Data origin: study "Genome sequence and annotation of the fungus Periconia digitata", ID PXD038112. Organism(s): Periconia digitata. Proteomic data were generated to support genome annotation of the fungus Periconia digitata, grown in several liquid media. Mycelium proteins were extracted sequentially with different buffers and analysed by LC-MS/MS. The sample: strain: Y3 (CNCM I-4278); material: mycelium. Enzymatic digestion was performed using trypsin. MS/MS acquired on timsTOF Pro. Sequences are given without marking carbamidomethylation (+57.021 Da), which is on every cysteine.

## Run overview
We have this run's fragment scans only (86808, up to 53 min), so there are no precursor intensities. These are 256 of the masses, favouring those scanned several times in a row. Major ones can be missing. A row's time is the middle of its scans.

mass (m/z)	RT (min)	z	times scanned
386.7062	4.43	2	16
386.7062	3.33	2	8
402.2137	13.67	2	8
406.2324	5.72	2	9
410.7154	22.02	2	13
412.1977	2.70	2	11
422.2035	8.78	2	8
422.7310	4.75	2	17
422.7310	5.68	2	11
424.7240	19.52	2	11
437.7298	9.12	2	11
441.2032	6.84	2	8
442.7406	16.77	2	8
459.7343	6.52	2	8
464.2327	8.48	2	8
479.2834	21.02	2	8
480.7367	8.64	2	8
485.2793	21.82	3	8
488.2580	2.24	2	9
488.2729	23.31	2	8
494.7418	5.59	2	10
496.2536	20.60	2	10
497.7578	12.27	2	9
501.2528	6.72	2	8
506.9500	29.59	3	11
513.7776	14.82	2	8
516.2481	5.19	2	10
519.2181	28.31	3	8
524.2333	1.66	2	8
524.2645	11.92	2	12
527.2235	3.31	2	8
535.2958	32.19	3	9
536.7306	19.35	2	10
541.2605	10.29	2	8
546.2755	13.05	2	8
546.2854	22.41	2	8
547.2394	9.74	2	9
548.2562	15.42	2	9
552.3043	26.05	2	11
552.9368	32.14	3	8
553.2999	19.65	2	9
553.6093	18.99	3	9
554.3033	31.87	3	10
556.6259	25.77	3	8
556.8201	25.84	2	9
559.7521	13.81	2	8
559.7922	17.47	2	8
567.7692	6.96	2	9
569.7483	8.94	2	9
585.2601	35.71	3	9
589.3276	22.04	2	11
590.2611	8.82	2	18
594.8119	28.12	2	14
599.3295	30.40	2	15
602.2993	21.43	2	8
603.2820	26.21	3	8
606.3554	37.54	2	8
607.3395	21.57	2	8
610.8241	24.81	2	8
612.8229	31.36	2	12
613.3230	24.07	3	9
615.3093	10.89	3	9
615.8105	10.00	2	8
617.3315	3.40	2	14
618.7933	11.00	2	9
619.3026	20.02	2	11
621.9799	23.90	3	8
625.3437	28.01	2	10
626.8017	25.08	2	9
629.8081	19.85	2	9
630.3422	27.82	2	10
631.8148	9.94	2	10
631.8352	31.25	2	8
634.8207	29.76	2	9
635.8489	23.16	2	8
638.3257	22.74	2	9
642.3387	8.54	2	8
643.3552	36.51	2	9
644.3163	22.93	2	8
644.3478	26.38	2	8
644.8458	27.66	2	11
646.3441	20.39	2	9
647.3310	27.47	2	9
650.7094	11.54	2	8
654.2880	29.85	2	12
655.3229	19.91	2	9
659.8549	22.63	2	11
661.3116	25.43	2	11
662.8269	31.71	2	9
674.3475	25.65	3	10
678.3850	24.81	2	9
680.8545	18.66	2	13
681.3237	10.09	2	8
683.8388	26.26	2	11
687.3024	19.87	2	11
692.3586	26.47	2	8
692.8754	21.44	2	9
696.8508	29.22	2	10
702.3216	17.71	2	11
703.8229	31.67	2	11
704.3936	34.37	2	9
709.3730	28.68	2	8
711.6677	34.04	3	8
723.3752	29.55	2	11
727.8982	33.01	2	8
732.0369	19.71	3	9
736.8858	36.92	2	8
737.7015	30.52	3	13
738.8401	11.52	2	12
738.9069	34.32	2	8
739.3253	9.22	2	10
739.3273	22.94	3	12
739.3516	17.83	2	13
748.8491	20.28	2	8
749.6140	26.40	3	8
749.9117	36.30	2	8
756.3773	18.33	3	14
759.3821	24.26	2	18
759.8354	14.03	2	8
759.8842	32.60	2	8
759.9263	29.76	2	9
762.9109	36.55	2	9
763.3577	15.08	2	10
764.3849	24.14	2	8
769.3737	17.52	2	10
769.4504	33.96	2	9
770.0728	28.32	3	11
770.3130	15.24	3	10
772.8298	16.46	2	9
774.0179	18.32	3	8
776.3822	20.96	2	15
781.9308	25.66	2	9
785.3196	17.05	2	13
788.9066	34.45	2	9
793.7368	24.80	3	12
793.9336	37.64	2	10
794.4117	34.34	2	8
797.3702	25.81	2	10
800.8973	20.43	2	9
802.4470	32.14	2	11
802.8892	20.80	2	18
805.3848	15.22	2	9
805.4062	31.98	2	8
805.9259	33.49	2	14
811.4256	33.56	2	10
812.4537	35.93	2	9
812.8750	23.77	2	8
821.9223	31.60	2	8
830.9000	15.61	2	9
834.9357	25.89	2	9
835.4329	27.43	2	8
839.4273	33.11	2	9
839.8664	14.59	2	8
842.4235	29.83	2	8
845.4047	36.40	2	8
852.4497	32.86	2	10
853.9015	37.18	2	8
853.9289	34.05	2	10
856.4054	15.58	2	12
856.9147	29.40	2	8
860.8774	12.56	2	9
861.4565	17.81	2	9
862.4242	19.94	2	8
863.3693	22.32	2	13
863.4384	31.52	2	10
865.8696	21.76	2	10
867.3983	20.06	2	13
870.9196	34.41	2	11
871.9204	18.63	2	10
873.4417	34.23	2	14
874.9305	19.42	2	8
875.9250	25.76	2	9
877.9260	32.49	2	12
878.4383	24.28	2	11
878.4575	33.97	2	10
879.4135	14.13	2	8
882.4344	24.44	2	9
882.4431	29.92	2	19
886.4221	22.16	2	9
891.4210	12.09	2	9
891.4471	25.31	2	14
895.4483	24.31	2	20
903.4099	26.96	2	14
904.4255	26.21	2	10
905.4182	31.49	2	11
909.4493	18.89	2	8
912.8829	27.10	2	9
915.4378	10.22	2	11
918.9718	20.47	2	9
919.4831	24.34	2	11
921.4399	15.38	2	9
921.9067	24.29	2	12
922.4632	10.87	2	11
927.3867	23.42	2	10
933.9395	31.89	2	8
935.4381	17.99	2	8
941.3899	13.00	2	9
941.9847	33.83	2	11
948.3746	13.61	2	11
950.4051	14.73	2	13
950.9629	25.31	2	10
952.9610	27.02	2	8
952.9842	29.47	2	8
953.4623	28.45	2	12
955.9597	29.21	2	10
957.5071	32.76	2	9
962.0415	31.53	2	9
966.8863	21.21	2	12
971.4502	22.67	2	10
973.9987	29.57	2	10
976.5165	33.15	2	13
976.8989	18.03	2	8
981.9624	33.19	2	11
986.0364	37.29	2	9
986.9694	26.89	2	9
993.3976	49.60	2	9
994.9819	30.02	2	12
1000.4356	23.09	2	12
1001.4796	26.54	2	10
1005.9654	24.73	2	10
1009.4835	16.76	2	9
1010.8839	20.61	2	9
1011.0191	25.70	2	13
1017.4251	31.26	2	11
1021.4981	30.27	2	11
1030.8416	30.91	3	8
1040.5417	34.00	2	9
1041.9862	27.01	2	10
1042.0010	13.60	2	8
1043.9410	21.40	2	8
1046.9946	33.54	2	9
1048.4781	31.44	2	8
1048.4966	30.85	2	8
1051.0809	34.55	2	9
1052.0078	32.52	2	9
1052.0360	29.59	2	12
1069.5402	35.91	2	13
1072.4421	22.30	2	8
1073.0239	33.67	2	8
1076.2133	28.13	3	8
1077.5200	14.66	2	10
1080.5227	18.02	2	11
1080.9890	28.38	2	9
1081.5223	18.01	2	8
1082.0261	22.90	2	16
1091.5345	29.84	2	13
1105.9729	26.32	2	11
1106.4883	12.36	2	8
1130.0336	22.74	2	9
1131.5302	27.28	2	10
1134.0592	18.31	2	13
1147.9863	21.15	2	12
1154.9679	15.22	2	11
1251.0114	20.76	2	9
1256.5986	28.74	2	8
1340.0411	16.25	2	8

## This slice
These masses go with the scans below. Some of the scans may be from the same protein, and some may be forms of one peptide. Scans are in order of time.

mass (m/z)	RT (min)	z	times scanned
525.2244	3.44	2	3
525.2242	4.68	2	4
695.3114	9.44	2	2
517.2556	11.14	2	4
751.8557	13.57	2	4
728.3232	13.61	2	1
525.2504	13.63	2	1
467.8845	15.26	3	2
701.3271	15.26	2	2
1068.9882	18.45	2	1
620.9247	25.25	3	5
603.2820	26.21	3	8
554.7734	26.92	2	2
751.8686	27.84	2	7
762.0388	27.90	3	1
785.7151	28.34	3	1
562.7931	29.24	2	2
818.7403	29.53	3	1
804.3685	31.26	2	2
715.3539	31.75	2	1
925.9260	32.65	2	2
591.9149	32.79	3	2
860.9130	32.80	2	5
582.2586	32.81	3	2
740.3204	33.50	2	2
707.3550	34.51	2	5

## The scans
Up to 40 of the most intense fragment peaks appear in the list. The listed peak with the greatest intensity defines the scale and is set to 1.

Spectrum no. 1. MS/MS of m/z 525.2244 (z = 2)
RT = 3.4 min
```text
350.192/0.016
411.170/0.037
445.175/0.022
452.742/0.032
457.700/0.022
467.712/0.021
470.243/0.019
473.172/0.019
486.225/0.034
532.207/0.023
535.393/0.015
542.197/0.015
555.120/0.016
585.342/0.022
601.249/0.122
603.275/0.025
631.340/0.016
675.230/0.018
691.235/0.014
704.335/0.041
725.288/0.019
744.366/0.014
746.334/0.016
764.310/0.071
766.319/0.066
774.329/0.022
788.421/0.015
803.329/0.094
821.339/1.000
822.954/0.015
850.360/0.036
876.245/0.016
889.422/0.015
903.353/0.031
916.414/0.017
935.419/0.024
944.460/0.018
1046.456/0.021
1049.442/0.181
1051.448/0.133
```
Peptide matches:
- DIGYDHSDK [99%]
Annotated peaks: y(7)++ = 411.170, y(8)++ = 467.712, internal GYDH = 473.172, y(4)+ = 486.225, y(5)+ = 601.249, y(6)+ = 764.310, y(7)-H2O+ = 803.329, y(7)+ = 821.339, b(8)+ = 903.353, y(8)-H2O+ = 916.414, p+ = 1049.442

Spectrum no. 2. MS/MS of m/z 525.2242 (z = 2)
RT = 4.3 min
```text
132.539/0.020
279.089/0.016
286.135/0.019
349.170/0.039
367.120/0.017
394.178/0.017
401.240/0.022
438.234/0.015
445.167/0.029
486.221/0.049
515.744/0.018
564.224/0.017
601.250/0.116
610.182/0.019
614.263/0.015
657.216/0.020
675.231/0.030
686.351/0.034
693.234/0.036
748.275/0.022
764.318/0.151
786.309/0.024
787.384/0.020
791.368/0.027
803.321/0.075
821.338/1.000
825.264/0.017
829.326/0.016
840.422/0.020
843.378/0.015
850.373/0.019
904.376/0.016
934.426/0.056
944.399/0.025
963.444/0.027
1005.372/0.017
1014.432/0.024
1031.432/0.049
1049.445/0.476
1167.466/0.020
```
Same precursor as scan 1. The peaks in common include scan 1's y(4)+, y(5)+, y(6)+ and y(7)+.
Peptide matches:
- DIGYDHSDK [99%]
Annotated peaks: b(3)+ = 286.135, y(3)+ = 349.170, y(4)+ = 486.221, b(5)+ = 564.224, y(5)+ = 601.250, y(6)+ = 764.318, y(7)-H2O+ = 803.321, y(7)+ = 821.338, y(8)+ = 934.426, p+ = 1049.445

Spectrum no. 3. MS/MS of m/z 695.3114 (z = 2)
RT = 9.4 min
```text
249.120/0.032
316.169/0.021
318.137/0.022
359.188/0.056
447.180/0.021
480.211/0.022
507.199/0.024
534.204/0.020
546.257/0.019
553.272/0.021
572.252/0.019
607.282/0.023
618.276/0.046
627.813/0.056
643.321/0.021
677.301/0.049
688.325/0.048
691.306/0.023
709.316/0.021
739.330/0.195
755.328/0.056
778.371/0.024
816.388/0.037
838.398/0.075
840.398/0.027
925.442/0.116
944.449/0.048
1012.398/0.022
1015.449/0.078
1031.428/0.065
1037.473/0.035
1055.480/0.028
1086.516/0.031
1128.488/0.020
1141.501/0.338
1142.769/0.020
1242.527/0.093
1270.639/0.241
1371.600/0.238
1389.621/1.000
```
Peptide matches:
- FTSESVGEGHPDK [99%]
Annotated peaks: b(2)+ = 249.120, b(3)-H2O+ = 318.137, y(3)+ = 359.188, b(4)-H2O+ = 447.180, b(5)-H2O+ = 534.204, y(5)+ = 553.272, y(7)+ = 739.330, y(8)+ = 838.398, y(9)+ = 925.442, b(10)+ = 1031.428, b(11)+ = 1128.488, y(11)+ = 1141.501, y(12)+ = 1242.527, p+ = 1389.621

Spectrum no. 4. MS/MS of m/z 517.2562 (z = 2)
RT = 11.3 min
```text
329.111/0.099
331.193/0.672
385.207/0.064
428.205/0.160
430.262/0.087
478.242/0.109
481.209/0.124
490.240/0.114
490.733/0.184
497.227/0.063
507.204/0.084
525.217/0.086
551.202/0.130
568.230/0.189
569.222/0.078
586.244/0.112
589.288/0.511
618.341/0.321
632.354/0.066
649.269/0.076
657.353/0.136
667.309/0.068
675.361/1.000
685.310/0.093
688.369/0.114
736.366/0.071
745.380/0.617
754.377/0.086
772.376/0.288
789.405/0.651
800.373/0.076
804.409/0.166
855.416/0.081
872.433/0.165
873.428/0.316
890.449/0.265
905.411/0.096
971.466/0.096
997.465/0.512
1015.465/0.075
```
Peptide matches:
- (+42.01)-TTNGTSVPSK [99%]
Annotated peaks: y(3)+ = 331.193, internal TSVP = 385.207, y(4)+ = 430.262, b(6)-H2O+ = 586.244, y(6)+ = 618.341, y(7)-H2O+ = 657.353, y(7)+ = 675.361, b(7)-H2O+ = 685.310, y(8)-NH3+ = 772.376, y(8)+ = 789.405, b(8)+ = 800.373, y(9)-H2O+ = 872.433, y(9)-NH3+ = 873.428, y(9)+ = 890.449

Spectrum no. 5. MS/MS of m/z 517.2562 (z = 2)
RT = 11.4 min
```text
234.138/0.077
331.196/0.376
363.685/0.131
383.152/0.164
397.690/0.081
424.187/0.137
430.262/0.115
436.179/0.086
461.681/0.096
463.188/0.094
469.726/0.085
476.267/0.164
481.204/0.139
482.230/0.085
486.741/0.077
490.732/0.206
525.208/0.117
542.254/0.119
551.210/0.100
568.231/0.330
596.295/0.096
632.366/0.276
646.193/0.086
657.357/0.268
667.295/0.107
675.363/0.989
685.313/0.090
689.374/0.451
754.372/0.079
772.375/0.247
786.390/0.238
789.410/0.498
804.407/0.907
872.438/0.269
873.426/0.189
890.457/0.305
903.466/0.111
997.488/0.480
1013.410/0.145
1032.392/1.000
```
The same precursor as scan 4 and at about the same time. The peaks in common include that scan's y(3)+, y(4)+, y(7)+, y(8)+ and y(9)+.
Peptide matches:
- (+42.01)-TTNGTSVPSK [99%]
Annotated peaks: y(3)+ = 331.196, y(4)+ = 430.262, y(7)-H2O+ = 657.357, y(7)+ = 675.363, b(7)-H2O+ = 685.313, y(8)-NH3+ = 772.375, y(8)+ = 789.410, y(9)-H2O+ = 872.438, y(9)-NH3+ = 873.426, y(9)+ = 890.457

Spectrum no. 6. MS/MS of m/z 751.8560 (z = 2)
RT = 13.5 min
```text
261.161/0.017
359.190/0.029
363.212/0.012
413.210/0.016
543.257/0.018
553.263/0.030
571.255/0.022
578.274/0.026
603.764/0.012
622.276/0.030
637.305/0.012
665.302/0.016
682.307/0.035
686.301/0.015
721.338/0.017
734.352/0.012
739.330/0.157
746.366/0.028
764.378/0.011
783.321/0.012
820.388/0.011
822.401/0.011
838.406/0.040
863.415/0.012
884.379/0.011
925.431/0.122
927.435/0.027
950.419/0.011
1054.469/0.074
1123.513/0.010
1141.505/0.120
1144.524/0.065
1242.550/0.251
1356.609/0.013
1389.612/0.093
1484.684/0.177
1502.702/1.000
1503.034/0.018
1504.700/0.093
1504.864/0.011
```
Against scan 3, this peptide measures about 113.09 Da heavier. Recurring here: that scan's y(3)+, y(5)+, y(7)+, y(8)+, y(9)+, y(11)+ and y(12)+. Moved by the same mass: that scan's b(10)+ to 1144.524 (b(11)+ here).
Peptide matches:
- LFTSESVGEGHPDK [99%]
Annotated peaks: b(2)+ = 261.161, y(3)+ = 359.190, y(5)+ = 553.263, y(11)++ = 571.255, b(5)+ = 578.274, b(6)+ = 665.302, y(6)+ = 682.307, y(13)-H2O++ = 686.301, y(7)-H2O+ = 721.338, y(7)+ = 739.330, b(7)-H2O+ = 746.366, b(7)+ = 764.378, y(8)-H2O+ = 820.388, y(8)+ = 838.406, y(9)+ = 925.431, y(10)+ = 1054.469, y(11)-H2O+ = 1123.513, y(11)+ = 1141.505, b(11)+ = 1144.524, y(12)+ = 1242.550, b(13)+ = 1356.609, y(13)+ = 1389.612, p+ = 1502.702

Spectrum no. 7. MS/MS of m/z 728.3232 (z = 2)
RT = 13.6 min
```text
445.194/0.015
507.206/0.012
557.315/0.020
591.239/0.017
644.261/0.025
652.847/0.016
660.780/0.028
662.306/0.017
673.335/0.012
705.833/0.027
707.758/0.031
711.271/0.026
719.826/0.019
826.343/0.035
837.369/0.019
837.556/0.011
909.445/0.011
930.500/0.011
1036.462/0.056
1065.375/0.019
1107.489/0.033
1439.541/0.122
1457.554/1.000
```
Peptide matches:
- GYQASTWTADNNK [85%]
Annotated peaks: b(6)-NH3+ = 591.239, y(6)+ = 662.306, p-NH3++ = 719.826, y(9)+ = 1036.462, y(10)+ = 1107.489

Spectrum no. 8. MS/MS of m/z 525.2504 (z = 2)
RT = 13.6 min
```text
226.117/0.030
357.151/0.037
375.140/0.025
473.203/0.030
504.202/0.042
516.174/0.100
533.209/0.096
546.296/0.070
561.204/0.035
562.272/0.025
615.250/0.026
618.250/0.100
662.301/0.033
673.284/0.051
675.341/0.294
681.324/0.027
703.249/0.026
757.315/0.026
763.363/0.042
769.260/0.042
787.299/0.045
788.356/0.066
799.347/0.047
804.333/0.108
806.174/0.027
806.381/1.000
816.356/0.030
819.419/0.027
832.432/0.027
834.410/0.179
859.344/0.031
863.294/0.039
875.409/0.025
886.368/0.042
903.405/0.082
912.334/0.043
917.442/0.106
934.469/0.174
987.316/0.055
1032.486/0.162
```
Peptide matches:
- DKMENWVK [99%]
Annotated peaks: b(2)-H2O+ = 226.117, b(3)-H2O+ = 357.151, b(4)+ = 504.202, y(4)+ = 546.296, b(5)+ = 618.250, y(5)+ = 675.341, b(6)-NH3+ = 787.299, y(6)-H2O+ = 788.356, b(6)+ = 804.333, y(6)+ = 806.381, b(7)-NH3+ = 886.368, b(7)+ = 903.405, y(7)-NH3+ = 917.442, y(7)+ = 934.469

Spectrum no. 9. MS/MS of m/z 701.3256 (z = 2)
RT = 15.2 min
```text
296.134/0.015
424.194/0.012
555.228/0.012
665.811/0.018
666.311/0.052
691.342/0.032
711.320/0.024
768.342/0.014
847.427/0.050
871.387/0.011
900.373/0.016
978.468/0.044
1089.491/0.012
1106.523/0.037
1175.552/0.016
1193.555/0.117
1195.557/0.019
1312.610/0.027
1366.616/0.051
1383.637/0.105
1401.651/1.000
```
Peptide matches:
- AHSQMGVGMLQDK [99%]
Annotated peaks: b(3)+ = 296.134, b(4)+ = 424.194, b(5)+ = 555.228, y(12)++ = 665.811, y(6)+ = 691.342, b(7)+ = 711.320, b(8)+ = 768.342, y(8)+ = 847.427, y(9)+ = 978.468, y(10)-NH3+ = 1089.491, y(10)+ = 1106.523, y(11)-H2O+ = 1175.552, y(11)+ = 1193.555, y(12)-H2O+ = 1312.610, p+ = 1401.651

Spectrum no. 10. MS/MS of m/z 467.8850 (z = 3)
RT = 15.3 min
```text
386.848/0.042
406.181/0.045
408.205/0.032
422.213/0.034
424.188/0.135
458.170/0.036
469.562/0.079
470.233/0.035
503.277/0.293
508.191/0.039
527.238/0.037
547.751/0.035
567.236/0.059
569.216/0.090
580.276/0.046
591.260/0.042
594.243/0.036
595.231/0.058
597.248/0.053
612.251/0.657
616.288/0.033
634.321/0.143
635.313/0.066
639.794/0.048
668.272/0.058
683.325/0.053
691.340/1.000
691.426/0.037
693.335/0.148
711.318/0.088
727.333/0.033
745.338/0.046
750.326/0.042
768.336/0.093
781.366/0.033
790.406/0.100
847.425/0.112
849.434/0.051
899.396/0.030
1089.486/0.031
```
Same neutral mass as scan 9, at another charge and at about the same time. Recurring here: scan 9's b(4)+, b(7)+, b(8)+, y(6)+ and y(8)+.
Peptide matches:
- AHSQMGVGMLQDK [99%]
Annotated peaks: b(4)-H2O+ = 406.181, b(4)+ = 424.188, y(4)+ = 503.277, b(6)-H2O+ = 594.243, b(6)-NH3+ = 595.231, b(6)+ = 612.251, y(5)+ = 634.321, a(7)+ = 683.325, y(6)+ = 691.340, b(7)+ = 711.318, b(8)-H2O+ = 750.326, b(8)+ = 768.336, y(7)+ = 790.406, y(8)+ = 847.425, y(10)-NH3+ = 1089.486

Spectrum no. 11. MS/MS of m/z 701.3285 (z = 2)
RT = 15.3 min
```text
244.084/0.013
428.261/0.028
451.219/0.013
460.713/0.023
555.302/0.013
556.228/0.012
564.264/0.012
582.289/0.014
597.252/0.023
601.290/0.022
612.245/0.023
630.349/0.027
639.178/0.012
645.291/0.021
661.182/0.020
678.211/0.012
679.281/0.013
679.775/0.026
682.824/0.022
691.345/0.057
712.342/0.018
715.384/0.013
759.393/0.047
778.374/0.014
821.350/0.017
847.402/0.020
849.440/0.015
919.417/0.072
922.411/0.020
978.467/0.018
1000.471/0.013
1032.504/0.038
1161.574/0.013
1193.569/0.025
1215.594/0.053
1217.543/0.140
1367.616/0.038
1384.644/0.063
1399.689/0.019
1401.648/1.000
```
The same precursor as scan 9 and at about the same time. Shared peaks include scan 9's y(6)+, y(9)+ and y(11)+.
Peptide matches:
- AHSQMGVGMLQDK [90%]
Annotated peaks: b(6)+ = 612.245, y(6)+ = 691.345, y(9)+ = 978.467, y(11)+ = 1193.569

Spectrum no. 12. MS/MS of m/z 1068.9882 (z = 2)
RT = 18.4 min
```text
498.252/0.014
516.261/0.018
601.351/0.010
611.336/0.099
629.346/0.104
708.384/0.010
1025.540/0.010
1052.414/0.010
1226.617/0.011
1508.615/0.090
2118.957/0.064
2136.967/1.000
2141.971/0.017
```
Peptide matches:
- VVETSIPTTSASAEDNGESDK [60%]
Annotated peaks: b(5)-H2O+ = 498.252, b(5)+ = 516.261, a(6)+ = 601.351, b(6)-H2O+ = 611.336, b(6)+ = 629.346, b(7)-H2O+ = 708.384, b(13)-H2O+ = 1226.617, y(15)+ = 1508.615, p+ = 2136.967

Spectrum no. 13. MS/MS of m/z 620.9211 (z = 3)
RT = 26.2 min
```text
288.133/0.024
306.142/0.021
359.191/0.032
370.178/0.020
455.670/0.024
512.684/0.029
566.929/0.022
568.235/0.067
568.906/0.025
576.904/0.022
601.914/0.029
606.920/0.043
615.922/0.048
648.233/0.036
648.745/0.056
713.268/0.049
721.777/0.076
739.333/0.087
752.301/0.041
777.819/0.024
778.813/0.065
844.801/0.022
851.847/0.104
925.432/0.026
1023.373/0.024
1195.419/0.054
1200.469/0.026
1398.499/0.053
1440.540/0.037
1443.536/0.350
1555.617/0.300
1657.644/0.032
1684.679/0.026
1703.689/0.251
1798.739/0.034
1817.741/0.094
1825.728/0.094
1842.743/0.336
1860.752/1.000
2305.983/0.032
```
Relative to scan 6, the neutral mass is about 358.04 Da heavier. Recurring here: scan 6's y(3)+, y(7)+ and y(9)+.
Peptide matches:
- GTFLFTSESVGEGHPDK plus an iron(III) ion in place of three protons (+52.911 Da), site not determined [90%]
Annotated peaks: b(3)-H2O+ = 288.133, b(3)+ = 306.142, y(3)+ = 359.191, y(7)++ = 370.178, y(15)+++ = 568.235, y(16)+++ = 601.914, y(12)++ = 648.233, y(13)-NH3++ = 713.268, y(13)++ = 721.777, y(7)+ = 739.333, y(15)++ = 851.847, y(9)+ = 925.432, b(9)+ = 1023.373, y(14)+ = 1555.617, y(15)-H2O+ = 1684.679, p+ = 1860.752

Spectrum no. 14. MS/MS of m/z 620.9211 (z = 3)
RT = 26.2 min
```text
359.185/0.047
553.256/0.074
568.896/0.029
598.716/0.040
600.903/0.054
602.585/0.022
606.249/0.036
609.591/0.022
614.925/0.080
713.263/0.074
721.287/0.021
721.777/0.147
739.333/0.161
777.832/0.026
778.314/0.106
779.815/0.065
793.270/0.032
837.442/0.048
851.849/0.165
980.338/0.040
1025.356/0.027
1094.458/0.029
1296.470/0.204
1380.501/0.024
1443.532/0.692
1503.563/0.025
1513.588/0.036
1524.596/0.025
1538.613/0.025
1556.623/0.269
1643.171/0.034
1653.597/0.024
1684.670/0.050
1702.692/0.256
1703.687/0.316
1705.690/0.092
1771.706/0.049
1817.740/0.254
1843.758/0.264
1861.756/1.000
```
Peptide matches:
- GTFLFTSESVGEGHPDK with an iron(III) ion in place of three protons (+52.911 Da) (unlocalised) [40%]
Annotated peaks: p-H2O+++ = 614.925, y(13)-NH3++ = 713.263, y(13)++ = 721.777, y(7)+ = 739.333, y(14)++ = 778.314, y(15)++ = 851.849, y(15)-H2O+ = 1684.670, y(15)+ = 1702.692, y(15)+ isotope = 1703.687

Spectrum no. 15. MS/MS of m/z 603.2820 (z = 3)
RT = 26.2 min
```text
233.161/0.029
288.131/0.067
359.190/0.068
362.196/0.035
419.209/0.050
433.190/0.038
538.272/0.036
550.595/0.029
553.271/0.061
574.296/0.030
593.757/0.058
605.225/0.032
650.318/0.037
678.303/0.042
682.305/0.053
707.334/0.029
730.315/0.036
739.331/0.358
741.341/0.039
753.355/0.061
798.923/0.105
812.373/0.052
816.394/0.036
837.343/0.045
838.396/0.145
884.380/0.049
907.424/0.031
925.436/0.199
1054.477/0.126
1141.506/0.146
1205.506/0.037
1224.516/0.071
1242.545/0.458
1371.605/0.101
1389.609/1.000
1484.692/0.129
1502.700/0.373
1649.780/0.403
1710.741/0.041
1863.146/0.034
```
Relative to scan 13, this peptide measures about 52.92 Da lighter. Shared peaks include that scan's y(3)+, y(7)+ and y(9)+. Shifted by that mass, divided by the ion's charge: scan 13's y(14)+ to 1502.700, y(15)+++ to 550.595.
Peptide matches:
- GTFLFTSESVGEGHPDK [99%]
Annotated peaks: b(3)-H2O+ = 288.131, y(3)+ = 359.190, y(15)+++ = 550.595, y(5)+ = 553.271, y(6)+ = 682.305, y(7)+ = 739.331, y(15)-H2O++ = 816.394, y(8)+ = 838.396, y(9)-H2O+ = 907.424, y(9)+ = 925.436, y(10)+ = 1054.477, y(11)+ = 1141.506, y(12)-H2O+ = 1224.516, y(12)+ = 1242.545, y(13)-H2O+ = 1371.605, y(13)+ = 1389.609, y(14)-H2O+ = 1484.692, y(14)+ = 1502.700, y(15)+ = 1649.780

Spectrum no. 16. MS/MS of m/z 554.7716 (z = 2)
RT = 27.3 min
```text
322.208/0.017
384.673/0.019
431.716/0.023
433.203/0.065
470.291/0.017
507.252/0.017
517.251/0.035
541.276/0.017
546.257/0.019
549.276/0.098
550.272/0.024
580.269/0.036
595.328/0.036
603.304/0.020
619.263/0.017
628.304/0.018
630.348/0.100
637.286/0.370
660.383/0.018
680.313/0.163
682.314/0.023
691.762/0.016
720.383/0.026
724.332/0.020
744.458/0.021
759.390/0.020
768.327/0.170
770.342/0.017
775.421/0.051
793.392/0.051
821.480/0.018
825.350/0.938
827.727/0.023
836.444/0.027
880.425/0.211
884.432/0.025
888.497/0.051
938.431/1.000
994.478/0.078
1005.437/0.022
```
Peptide matches:
- AVLGMGFEER [99%]
Annotated peaks: y(6)++ = 384.673, y(3)+ = 433.203, p-NH3++ = 546.257, y(4)+ = 580.269, y(5)+ = 637.286, y(6)+ = 768.327, y(7)+ = 825.350, y(8)+ = 938.431

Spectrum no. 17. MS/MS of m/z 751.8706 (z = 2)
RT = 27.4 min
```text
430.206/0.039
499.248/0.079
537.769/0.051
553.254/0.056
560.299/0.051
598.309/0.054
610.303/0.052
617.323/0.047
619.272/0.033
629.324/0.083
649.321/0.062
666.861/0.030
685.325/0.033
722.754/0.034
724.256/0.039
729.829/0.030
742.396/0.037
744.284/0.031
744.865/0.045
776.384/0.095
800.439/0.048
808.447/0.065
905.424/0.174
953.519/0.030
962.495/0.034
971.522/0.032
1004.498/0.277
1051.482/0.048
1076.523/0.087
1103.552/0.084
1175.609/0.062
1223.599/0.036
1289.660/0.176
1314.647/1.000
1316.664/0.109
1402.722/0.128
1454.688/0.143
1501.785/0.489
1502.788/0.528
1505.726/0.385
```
Peptide matches:
- TSPNVVEQALDSSR [80%]
Annotated peaks: b(5)+ = 499.248, b(6)+ = 598.309, y(12)-NH3++ = 649.321, y(7)+ = 776.384, y(8)+ = 905.424, y(9)+ = 1004.498, y(10)+ = 1103.552, b(12)-H2O+ = 1223.599, y(12)+ = 1314.647

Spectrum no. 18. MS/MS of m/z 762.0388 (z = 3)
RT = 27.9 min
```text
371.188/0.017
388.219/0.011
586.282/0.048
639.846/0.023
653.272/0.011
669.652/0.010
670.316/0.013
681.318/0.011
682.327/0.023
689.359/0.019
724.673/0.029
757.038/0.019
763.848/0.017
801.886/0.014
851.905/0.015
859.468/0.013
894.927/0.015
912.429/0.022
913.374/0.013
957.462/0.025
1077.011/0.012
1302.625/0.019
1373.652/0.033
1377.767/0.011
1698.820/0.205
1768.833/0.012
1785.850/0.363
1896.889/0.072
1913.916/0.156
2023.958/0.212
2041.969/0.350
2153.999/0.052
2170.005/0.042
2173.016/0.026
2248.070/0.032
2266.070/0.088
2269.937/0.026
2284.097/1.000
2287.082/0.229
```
Peptide matches:
- IEQQSPDIAQGLHYDEALEK [90%]
Annotated peaks: b(3)+ = 371.188, b(5)+ = 586.282, y(17)++ = 957.462, y(19)-H2O++ = 1077.011, y(11)+ = 1302.625, y(12)+ = 1373.652, y(15)+ = 1698.820, y(16)-NH3+ = 1768.833, y(16)+ = 1785.850, y(17)-NH3+ = 1896.889, y(17)+ = 1913.916, y(18)-H2O+ = 2023.958, y(18)+ = 2041.969, y(19)-NH3+ = 2153.999, p+ = 2284.097

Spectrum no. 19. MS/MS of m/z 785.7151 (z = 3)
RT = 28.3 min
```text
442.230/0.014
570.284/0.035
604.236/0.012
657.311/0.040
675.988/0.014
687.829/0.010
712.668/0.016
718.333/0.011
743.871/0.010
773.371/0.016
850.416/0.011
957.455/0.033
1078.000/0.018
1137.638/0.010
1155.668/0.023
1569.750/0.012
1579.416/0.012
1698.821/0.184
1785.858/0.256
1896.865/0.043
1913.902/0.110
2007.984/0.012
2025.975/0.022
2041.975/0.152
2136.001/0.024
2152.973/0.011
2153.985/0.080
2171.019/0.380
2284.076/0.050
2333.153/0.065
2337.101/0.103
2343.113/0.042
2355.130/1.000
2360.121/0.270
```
Against scan 18, this peptide measures about 71.03 Da heavier. Shared peaks include that scan's y(15)+, y(16)+, y(17)+, y(17)++ and y(18)+. Shifted by that mass: that scan's b(5)+ to 657.311 (b(6)+ here).
Peptide matches:
- AIEQQSPDIAQGLHYDEALEK [90%]
Annotated peaks: b(4)+ = 442.230, b(5)+ = 570.284, b(6)+ = 657.311, y(13)++ = 743.871, y(17)++ = 957.455, y(15)+ = 1698.821, y(16)+ = 1785.858, y(17)-NH3+ = 1896.865, y(17)+ = 1913.902, y(18)+ = 2041.975, y(19)-H2O+ = 2152.973, y(19)-NH3+ = 2153.985, y(19)+ = 2171.019, y(20)+ = 2284.076, p+ = 2355.130

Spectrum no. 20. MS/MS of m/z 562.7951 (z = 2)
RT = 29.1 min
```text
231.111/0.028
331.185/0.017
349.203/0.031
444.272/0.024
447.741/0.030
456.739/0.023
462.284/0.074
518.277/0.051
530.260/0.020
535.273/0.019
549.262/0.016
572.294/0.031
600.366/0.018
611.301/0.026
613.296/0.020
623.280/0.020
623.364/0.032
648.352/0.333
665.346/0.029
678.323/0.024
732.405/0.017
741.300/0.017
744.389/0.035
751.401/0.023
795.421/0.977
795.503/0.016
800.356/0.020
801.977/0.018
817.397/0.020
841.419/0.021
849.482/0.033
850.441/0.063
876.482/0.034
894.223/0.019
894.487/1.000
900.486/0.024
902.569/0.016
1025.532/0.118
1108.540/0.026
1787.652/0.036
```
Peptide matches:
- VMVFGEITTK [99%]
Annotated peaks: b(2)+ = 231.111, y(3)+ = 349.203, y(4)-H2O+ = 444.272, y(8)++ = 447.741, y(4)+ = 462.284, y(6)+ = 648.352, y(7)+ = 795.421, y(8)-H2O+ = 876.482, y(8)+ = 894.487, y(9)+ = 1025.532

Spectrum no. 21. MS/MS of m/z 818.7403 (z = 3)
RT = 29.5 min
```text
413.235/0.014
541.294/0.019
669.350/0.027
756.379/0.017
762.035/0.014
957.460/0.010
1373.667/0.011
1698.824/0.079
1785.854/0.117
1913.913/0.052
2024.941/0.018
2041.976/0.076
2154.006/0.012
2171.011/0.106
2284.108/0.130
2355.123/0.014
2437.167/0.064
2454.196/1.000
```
Relative to scan 19, the neutral mass is about 99.08 Da heavier. The peaks in common include scan 19's y(15)+, y(16)+, y(17)+, y(17)++, y(18)+, y(19)+ and y(20)+. Shifted by that mass: that scan's b(4)+ to 541.294 (b(5)+ here), b(5)+ to 669.350 (b(6)+ here), b(6)+ to 756.379 (b(7)+ here).
Peptide matches:
- VAIEQQSPDIAQGLHYDEALEK [90%]
Annotated peaks: b(4)+ = 413.235, b(5)+ = 541.294, b(6)+ = 669.350, b(7)+ = 756.379, y(20)+++ = 762.035, y(17)++ = 957.460, y(12)+ = 1373.667, y(15)+ = 1698.824, y(16)+ = 1785.854, y(17)+ = 1913.913, y(18)-NH3+ = 2024.941, y(18)+ = 2041.976, y(19)-NH3+ = 2154.006, y(19)+ = 2171.011, y(20)+ = 2284.108, y(21)+ = 2355.123, p+ = 2454.196

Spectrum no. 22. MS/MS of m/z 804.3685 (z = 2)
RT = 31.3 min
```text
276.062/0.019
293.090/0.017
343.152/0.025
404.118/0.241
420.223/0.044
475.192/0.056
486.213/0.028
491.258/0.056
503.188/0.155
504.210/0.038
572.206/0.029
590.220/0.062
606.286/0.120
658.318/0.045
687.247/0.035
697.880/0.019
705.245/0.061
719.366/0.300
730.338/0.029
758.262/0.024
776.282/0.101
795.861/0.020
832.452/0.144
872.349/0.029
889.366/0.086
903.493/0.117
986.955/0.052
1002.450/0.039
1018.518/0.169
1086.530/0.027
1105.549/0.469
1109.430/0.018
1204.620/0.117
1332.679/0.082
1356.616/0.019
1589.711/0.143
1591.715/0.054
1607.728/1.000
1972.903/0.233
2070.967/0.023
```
Peptide matches:
- CDQVSDAILDACLK [99%]
Annotated peaks: b(2)+ = 276.062, b(3)+ = 404.118, y(3)+ = 420.223, a(4)+ = 475.192, y(4)+ = 491.258, b(4)+ = 503.188, b(5)-H2O+ = 572.206, b(5)+ = 590.220, y(5)+ = 606.286, y(12)-NH3++ = 658.318, b(6)+ = 705.245, y(6)+ = 719.366, b(7)-H2O+ = 758.262, b(7)+ = 776.282, p-NH3++ = 795.861, y(7)+ = 832.452, b(8)-NH3+ = 872.349, b(8)+ = 889.366, y(8)+ = 903.493, b(9)+ = 1002.450, y(9)+ = 1018.518, y(10)+ = 1105.549, y(11)+ = 1204.620, y(12)+ = 1332.679, p+ = 1607.728

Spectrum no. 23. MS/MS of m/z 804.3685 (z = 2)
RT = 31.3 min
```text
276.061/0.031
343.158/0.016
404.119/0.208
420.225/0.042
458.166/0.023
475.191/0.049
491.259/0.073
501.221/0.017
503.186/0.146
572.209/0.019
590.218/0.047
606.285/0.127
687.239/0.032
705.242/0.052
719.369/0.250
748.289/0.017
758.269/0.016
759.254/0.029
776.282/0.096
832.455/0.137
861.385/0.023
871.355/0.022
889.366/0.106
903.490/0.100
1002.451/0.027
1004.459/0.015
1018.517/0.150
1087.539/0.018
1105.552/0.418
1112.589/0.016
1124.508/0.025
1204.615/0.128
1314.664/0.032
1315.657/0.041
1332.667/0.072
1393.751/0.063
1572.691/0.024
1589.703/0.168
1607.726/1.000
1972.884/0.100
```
Same precursor as scan 22 and at about the same time. The peaks in common include that scan's y(5)+, y(6)+, y(7)+, y(8)+, y(9)+, y(10)+, y(11)+ and y(12)+.
Peptide matches:
- CDQVSDAILDACLK [99%]
Annotated peaks: b(2)+ = 276.061, internal DQV = 343.158, b(3)+ = 404.119, y(3)+ = 420.225, a(4)+ = 475.191, y(4)+ = 491.259, b(4)+ = 503.186, b(5)-H2O+ = 572.209, b(5)+ = 590.218, y(5)+ = 606.285, b(6)-H2O+ = 687.239, b(6)+ = 705.242, y(6)+ = 719.369, a(7)+ = 748.289, b(7)-H2O+ = 758.269, b(7)-NH3+ = 759.254, b(7)+ = 776.282, y(7)+ = 832.455, b(8)-H2O+ = 871.355, b(8)+ = 889.366, y(8)+ = 903.490, b(9)+ = 1002.451, y(9)+ = 1018.517, y(10)-H2O+ = 1087.539, y(10)+ = 1105.552, y(11)+ = 1204.615, y(12)-H2O+ = 1314.664, y(12)-NH3+ = 1315.657, y(12)+ = 1332.667, p+ = 1607.726

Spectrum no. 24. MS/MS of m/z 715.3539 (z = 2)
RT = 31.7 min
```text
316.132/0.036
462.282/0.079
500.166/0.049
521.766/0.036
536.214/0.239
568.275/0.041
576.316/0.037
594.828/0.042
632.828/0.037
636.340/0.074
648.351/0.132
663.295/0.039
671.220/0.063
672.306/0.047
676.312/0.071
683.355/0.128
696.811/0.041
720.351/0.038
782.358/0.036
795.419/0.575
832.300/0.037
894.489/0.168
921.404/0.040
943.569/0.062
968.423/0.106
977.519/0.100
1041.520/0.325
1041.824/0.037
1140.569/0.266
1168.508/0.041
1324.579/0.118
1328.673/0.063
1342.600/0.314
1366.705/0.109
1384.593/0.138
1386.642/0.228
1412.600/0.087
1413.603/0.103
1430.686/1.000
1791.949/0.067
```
Relative to scan 20, the neutral mass is about 305.12 Da heavier. Recurring here: that scan's y(4)+, y(6)+, y(7)+ and y(8)+.
Peptide matches:
- TGMVM(+15.99)VFGEITTK [99%]
Annotated peaks: y(4)+ = 462.282, b(5)+ = 536.214, y(6)+ = 648.351, p-CH4SO++ = 683.355, b(7)+ = 782.358, y(7)+ = 795.419, y(8)+ = 894.489, b(9)+ = 968.423, y(9)-CH4SO+ = 977.519, y(9)+ = 1041.520, y(10)+ = 1140.569, y(12)+ = 1328.673

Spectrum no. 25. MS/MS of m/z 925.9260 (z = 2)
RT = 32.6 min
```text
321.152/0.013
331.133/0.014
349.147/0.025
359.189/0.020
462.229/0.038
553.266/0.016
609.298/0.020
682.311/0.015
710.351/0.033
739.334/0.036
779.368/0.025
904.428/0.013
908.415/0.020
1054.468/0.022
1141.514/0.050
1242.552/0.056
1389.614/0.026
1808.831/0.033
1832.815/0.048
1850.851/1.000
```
Compared with scan 15, the neutral mass is about 43.01 Da heavier. The peaks in common include that scan's y(3)+, y(5)+, y(6)+, y(7)+, y(10)+, y(11)+, y(12)+ and y(13)+.
Peptide matches:
- (+43.01)-GTFLFTSESVGEGHPDK [80%]
Annotated peaks: a(3)+ = 321.152, b(3)-H2O+ = 331.133, b(3)+ = 349.147, y(3)+ = 359.189, b(4)+ = 462.229, y(5)+ = 553.266, b(5)+ = 609.298, y(6)+ = 682.311, b(6)+ = 710.351, y(7)+ = 739.334, b(7)-H2O+ = 779.368, b(8)-H2O+ = 908.415, y(10)+ = 1054.468, y(11)+ = 1141.514, y(12)+ = 1242.552, y(13)+ = 1389.614

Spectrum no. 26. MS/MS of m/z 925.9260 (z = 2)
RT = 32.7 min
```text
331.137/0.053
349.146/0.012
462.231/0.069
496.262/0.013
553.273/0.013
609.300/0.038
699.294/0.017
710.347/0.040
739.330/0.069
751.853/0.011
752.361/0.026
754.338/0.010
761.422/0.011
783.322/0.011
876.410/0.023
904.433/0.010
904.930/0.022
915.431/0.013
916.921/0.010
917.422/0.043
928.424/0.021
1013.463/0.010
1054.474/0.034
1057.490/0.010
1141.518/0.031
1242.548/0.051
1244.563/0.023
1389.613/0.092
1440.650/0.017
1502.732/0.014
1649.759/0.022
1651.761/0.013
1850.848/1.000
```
Compared with scan 15, this peptide measures about 43.01 Da heavier. Recurring here: that scan's y(5)+, y(7)+, y(10)+, y(11)+, y(12)+, y(13)+, y(14)+ and y(15)+.
Peptide matches:
- (+43.01)-GTFLFTSESVGEGHPDK [85%]
Annotated peaks: b(3)-H2O+ = 331.137, b(3)+ = 349.146, b(4)+ = 462.231, y(5)+ = 553.273, b(5)+ = 609.300, b(6)+ = 710.347, y(7)+ = 739.330, y(14)++ = 751.853, p-H2O++ = 916.921, p-NH3++ = 917.422, b(9)+ = 1013.463, y(10)+ = 1054.474, y(11)+ = 1141.518, y(12)+ = 1242.548, y(13)+ = 1389.613, y(14)+ = 1502.732, y(15)+ = 1649.759, p+ = 1850.848

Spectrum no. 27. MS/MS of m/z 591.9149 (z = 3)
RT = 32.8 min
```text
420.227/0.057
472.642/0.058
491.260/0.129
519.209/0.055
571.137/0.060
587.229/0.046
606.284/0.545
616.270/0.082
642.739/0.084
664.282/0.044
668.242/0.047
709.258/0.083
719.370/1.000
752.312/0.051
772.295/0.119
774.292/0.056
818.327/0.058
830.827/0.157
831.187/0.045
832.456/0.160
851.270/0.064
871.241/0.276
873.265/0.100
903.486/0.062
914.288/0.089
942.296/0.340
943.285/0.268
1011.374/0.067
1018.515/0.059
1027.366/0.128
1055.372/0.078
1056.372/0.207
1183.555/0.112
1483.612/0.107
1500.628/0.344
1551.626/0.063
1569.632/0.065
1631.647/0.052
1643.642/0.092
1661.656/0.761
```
Compared with scan 22, the neutral mass is about 166.00 Da heavier. Shared peaks include scan 22's y(3)+, y(4)+, y(5)+, y(6)+, y(7)+ and y(8)+. Shifted by that mass: that scan's b(6)+ to 871.241 (b(7)+ here), b(7)+ to 942.296 (b(8)+ here), b(8)+ to 1055.372 (b(9)+ here).
Peptide matches:
- ICDQVSDAILDACLK with an iron(III) ion in place of three protons (+52.911 Da); the site is not settled [90%]
Annotated peaks: y(3)+ = 420.227, y(4)+ = 491.260, y(5)+ = 606.284, b(5)+ = 616.270, y(6)+ = 719.370, y(14)++ = 830.827, y(7)+ = 832.456, b(7)+ = 871.241, y(8)+ = 903.486, a(8)+ = 914.288, b(8)+ = 942.296, a(9)+ = 1027.366, b(9)+ = 1055.372, y(13)-NH3+ = 1483.612, y(13)+ = 1500.628, y(14)-NH3+ = 1643.642

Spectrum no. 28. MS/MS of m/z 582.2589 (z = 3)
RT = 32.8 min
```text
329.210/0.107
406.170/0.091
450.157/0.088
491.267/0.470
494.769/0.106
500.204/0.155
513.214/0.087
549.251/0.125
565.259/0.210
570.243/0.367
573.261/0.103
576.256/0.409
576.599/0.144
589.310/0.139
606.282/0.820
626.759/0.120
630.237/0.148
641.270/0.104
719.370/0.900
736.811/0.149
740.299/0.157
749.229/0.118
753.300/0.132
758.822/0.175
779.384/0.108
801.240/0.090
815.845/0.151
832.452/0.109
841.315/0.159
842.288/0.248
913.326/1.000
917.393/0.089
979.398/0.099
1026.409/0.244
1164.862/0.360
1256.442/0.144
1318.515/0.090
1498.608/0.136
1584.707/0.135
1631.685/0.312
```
Compared with scan 27, the neutral mass is about 28.97 Da lighter. The peaks in common include that scan's y(4)+, y(5)+, y(6)+ and y(7)+. Shifted by that mass: that scan's b(7)+ to 842.288, b(8)+ to 913.326, b(9)+ to 1026.409.
Peptide matches:
- ICDQVSDAILDACLK and an aluminium ion in place of three protons (+23.958 Da), position not fixed by the fragments [90%]
Annotated peaks: y(4)+ = 491.267, y(10)++ = 565.259, p-H2O+++ = 576.256, y(5)+ = 606.282, y(6)+ = 719.370, y(7)+ = 832.452, b(7)+ = 842.288, b(8)+ = 913.326, b(9)+ = 1026.409, y(14)+ = 1631.685

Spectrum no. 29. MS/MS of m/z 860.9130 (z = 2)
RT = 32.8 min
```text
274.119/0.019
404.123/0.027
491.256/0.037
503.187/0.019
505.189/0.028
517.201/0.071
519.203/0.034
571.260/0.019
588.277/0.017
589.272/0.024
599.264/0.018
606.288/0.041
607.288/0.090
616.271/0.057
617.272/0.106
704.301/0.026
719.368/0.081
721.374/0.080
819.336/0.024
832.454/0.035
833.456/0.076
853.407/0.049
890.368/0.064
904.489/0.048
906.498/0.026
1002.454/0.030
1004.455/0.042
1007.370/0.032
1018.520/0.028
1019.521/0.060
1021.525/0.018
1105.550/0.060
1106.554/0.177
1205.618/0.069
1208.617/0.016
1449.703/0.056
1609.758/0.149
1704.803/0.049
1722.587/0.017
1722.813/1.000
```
Relative to scan 28, the neutral mass is about 23.94 Da lighter. Recurring here: scan 28's y(4)+, y(5)+, y(6)+ and y(7)+. Shifted by that mass: that scan's b(9)+ to 1002.454.
Peptide matches:
- ICDQVSDAILDACLK [99%]
Annotated peaks: b(2)+ = 274.119, y(4)+ = 491.256, b(4)+ = 517.201, y(5)-H2O+ = 588.277, y(5)-NH3+ = 589.272, y(5)+ = 606.288, b(5)+ = 616.271, y(6)+ = 719.368, y(7)+ = 832.454, b(9)+ = 1002.454, y(9)+ = 1018.520, y(10)+ = 1105.550

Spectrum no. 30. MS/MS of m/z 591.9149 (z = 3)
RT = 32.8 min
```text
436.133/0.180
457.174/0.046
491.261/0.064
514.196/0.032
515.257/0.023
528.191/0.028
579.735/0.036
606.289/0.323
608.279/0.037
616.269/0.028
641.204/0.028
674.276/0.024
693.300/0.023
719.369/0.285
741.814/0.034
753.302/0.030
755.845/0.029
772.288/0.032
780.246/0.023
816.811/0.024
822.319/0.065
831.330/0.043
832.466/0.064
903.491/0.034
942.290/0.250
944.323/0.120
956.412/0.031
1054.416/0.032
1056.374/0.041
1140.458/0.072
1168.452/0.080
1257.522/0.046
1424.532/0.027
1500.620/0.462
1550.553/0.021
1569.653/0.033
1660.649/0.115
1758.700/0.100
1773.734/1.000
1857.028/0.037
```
Same precursor as scan 27 and at about the same time. Shared peaks include scan 27's b(5)+, b(8)+, y(4)+, y(5)+, y(6)+, y(7)+, y(8)+ and y(13)+.
Peptide matches:
- ICDQVSDAILDACLK plus an iron(III) ion in place of three protons (+52.911 Da), site not determined [90%]
Annotated peaks: y(4)+ = 491.261, y(10)++ = 579.735, y(5)+ = 606.289, b(5)+ = 616.269, y(12)++ = 693.300, y(6)+ = 719.369, y(13)-H2O++ = 741.814, y(14)-NH3++ = 822.319, y(7)+ = 832.466, y(8)+ = 903.491, b(8)+ = 942.290, y(9)-NH3+ = 1054.416, y(10)-H2O+ = 1140.458, b(10)+ = 1168.452, y(11)+ = 1257.522, y(13)+ = 1500.620, y(14)+ = 1660.649, p+ = 1773.734

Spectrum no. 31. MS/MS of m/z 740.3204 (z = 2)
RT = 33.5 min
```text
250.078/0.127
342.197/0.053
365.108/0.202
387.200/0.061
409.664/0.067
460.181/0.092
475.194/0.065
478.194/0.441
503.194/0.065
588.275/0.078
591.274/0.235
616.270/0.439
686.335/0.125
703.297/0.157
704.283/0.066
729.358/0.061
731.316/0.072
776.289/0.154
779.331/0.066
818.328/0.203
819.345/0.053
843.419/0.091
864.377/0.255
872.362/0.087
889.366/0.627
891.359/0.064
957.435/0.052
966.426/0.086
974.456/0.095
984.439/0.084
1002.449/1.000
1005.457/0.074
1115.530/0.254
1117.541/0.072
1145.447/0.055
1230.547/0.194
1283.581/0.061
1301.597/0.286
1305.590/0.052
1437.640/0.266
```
Compared with scan 29, this peptide measures about 241.19 Da lighter. Shared peaks include that scan's b(5)+ and b(9)+. Moved by the same mass: scan 29's y(5)+ to 365.108 (y(3)+ here), y(6)+ to 478.194 (y(4)+ here), y(7)+ to 591.274 (y(5)+ here), y(10)+ to 864.377 (y(8)+ here).
Peptide matches:
- ICDQVSDAILDAC [99%]
Annotated peaks: internal ILD = 342.197, y(3)+ = 365.108, y(4)-H2O+ = 460.181, y(4)+ = 478.194, a(5)+ = 588.275, y(5)+ = 591.274, b(5)+ = 616.270, b(6)+ = 703.297, p-H2O++ = 731.316, b(7)+ = 818.328, y(8)+ = 864.377, b(8)+ = 889.366, a(9)+ = 974.456, b(9)-H2O+ = 984.439, b(9)+ = 1002.449, b(10)+ = 1115.530, b(11)+ = 1230.547, b(12)-H2O+ = 1283.581, b(12)+ = 1301.597

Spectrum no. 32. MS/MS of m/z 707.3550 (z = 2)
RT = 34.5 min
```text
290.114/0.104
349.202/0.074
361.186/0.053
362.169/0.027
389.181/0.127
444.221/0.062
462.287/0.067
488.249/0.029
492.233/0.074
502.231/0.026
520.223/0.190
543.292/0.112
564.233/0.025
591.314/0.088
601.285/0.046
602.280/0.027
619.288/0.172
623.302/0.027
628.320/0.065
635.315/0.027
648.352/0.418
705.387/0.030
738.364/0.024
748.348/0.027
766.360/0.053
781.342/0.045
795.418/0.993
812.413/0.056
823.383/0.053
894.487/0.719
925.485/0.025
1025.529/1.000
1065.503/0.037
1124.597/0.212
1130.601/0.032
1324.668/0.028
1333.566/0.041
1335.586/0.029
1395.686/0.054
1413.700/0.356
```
Against scan 24, the neutral mass is about 16.00 Da lighter. Shared peaks include that scan's y(4)+, y(6)+, y(7)+ and y(8)+. Moved by the same mass: that scan's b(5)+ to 520.223, b(7)+ to 766.360, y(9)+ to 1025.529.
Peptide matches:
- TGMVMVFGEITTK [99%]
Annotated peaks: b(3)+ = 290.114, y(3)+ = 349.202, a(4)+ = 361.186, b(4)+ = 389.181, y(4)+ = 462.287, b(5)+ = 520.223, b(6)-H2O+ = 601.285, b(6)+ = 619.288, y(11)++ = 628.320, y(6)+ = 648.352, a(7)+ = 738.364, b(7)-H2O+ = 748.348, b(7)+ = 766.360, y(7)+ = 795.418, b(8)+ = 823.383, y(8)+ = 894.487, y(9)+ = 1025.529, b(10)+ = 1065.503, y(10)+ = 1124.597, p+ = 1413.700

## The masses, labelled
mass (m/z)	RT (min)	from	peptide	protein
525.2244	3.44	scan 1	DIGYDHSDK	S-adenosylmethionine synthase (A0A9W4UFV8)
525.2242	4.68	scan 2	DIGYDHSDK	S-adenosylmethionine synthase (A0A9W4UFV8)
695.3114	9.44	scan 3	FTSESVGEGHPDK	S-adenosylmethionine synthase (A0A9W4UFV8)
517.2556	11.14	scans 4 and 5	(+42.01)-TTNGTSVPSK	S-adenosylmethionine synthase (A0A9W4UFV8)
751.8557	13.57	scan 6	LFTSESVGEGHPDK	S-adenosylmethionine synthase (A0A9W4UFV8)
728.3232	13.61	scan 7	GYQASTWTADNNK	NECAP PHear domain-containing protein (A0A9W4U6L1)
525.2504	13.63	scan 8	DKMENWVK	MICOS complex subunit (A0A9W4ULH5)
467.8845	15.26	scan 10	AHSQMGVGMLQDK	MICOS complex subunit (A0A9W4ULH5)
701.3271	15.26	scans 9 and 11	AHSQMGVGMLQDK	MICOS complex subunit (A0A9W4ULH5)
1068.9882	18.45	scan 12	VVETSIPTTSASAEDNGESDK (uncertain)	NECAP PHear domain-containing protein (A0A9W4U6L1), if the peptide is right
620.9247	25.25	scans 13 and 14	GTFLFTSESVGEGHPDK with an iron(III) ion in place of three protons (+52.911 Da); the site is not settled	S-adenosylmethionine synthase (A0A9W4UFV8)
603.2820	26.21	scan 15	GTFLFTSESVGEGHPDK	S-adenosylmethionine synthase (A0A9W4UFV8)
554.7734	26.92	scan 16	AVLGMGFEER	NECAP PHear domain-containing protein (A0A9W4U6L1)
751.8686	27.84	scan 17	TSPNVVEQALDSSR (uncertain)	NECAP PHear domain-containing protein (A0A9W4U6L1), if the peptide is right
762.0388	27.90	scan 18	IEQQSPDIAQGLHYDEALEK	S-adenosylmethionine synthase (A0A9W4UFV8)
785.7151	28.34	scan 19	AIEQQSPDIAQGLHYDEALEK	S-adenosylmethionine synthase (A0A9W4UFV8)
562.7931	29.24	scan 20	VMVFGEITTK	S-adenosylmethionine synthase (A0A9W4UFV8)
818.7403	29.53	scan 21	VAIEQQSPDIAQGLHYDEALEK	S-adenosylmethionine synthase (A0A9W4UFV8)
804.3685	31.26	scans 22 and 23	CDQVSDAILDACLK	S-adenosylmethionine synthase (A0A9W4UFV8)
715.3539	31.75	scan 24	TGMVM(+15.99)VFGEITTK	S-adenosylmethionine synthase (A0A9W4UFV8)
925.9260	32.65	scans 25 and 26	(+43.01)-GTFLFTSESVGEGHPDK	S-adenosylmethionine synthase (A0A9W4UFV8)
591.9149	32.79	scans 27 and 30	ICDQVSDAILDACLK plus an iron(III) ion in place of three protons (+52.911 Da), site not determined	S-adenosylmethionine synthase (A0A9W4UFV8)
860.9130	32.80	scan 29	ICDQVSDAILDACLK	S-adenosylmethionine synthase (A0A9W4UFV8)
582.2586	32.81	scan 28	ICDQVSDAILDACLK and an aluminium ion in place of three protons (+23.958 Da), position not fixed by the fragments	S-adenosylmethionine synthase (A0A9W4UFV8)
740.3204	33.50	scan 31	ICDQVSDAILDAC	S-adenosylmethionine synthase (A0A9W4UFV8)
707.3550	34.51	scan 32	TGMVMVFGEITTK	S-adenosylmethionine synthase (A0A9W4UFV8)

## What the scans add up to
- Scans 1, 2, 3, 4, 5, 6, 13, 15, 18, 19, 20, 21, 22, 23, 24, 26, 27, 28, 29, 30, 31 and 32: 13 peptides of S-adenosylmethionine synthase (PDIGIT_LOCUS8269, A0A9W4UFV8). These scans cover residues 2-43, 58-70, 85-93 and 104-125 of its 391 residues. Scans 14 and 25 may belong here too.
- Scans 7 and 16: 2 peptides of NECAP PHear domain-containing protein (PDIGIT_LOCUS2132, A0A9W4U6L1). These scans cover residues 39-51 and 129-138 of its 274 residues. Scans 12 and 17 may belong here too.
- Scans 8, 9, 10 and 11: 2 peptides of MICOS complex subunit (PDIGIT_LOCUS11979, A0A9W4ULH5). These scans cover residues 220-232 and 238-245 of its 248 residues.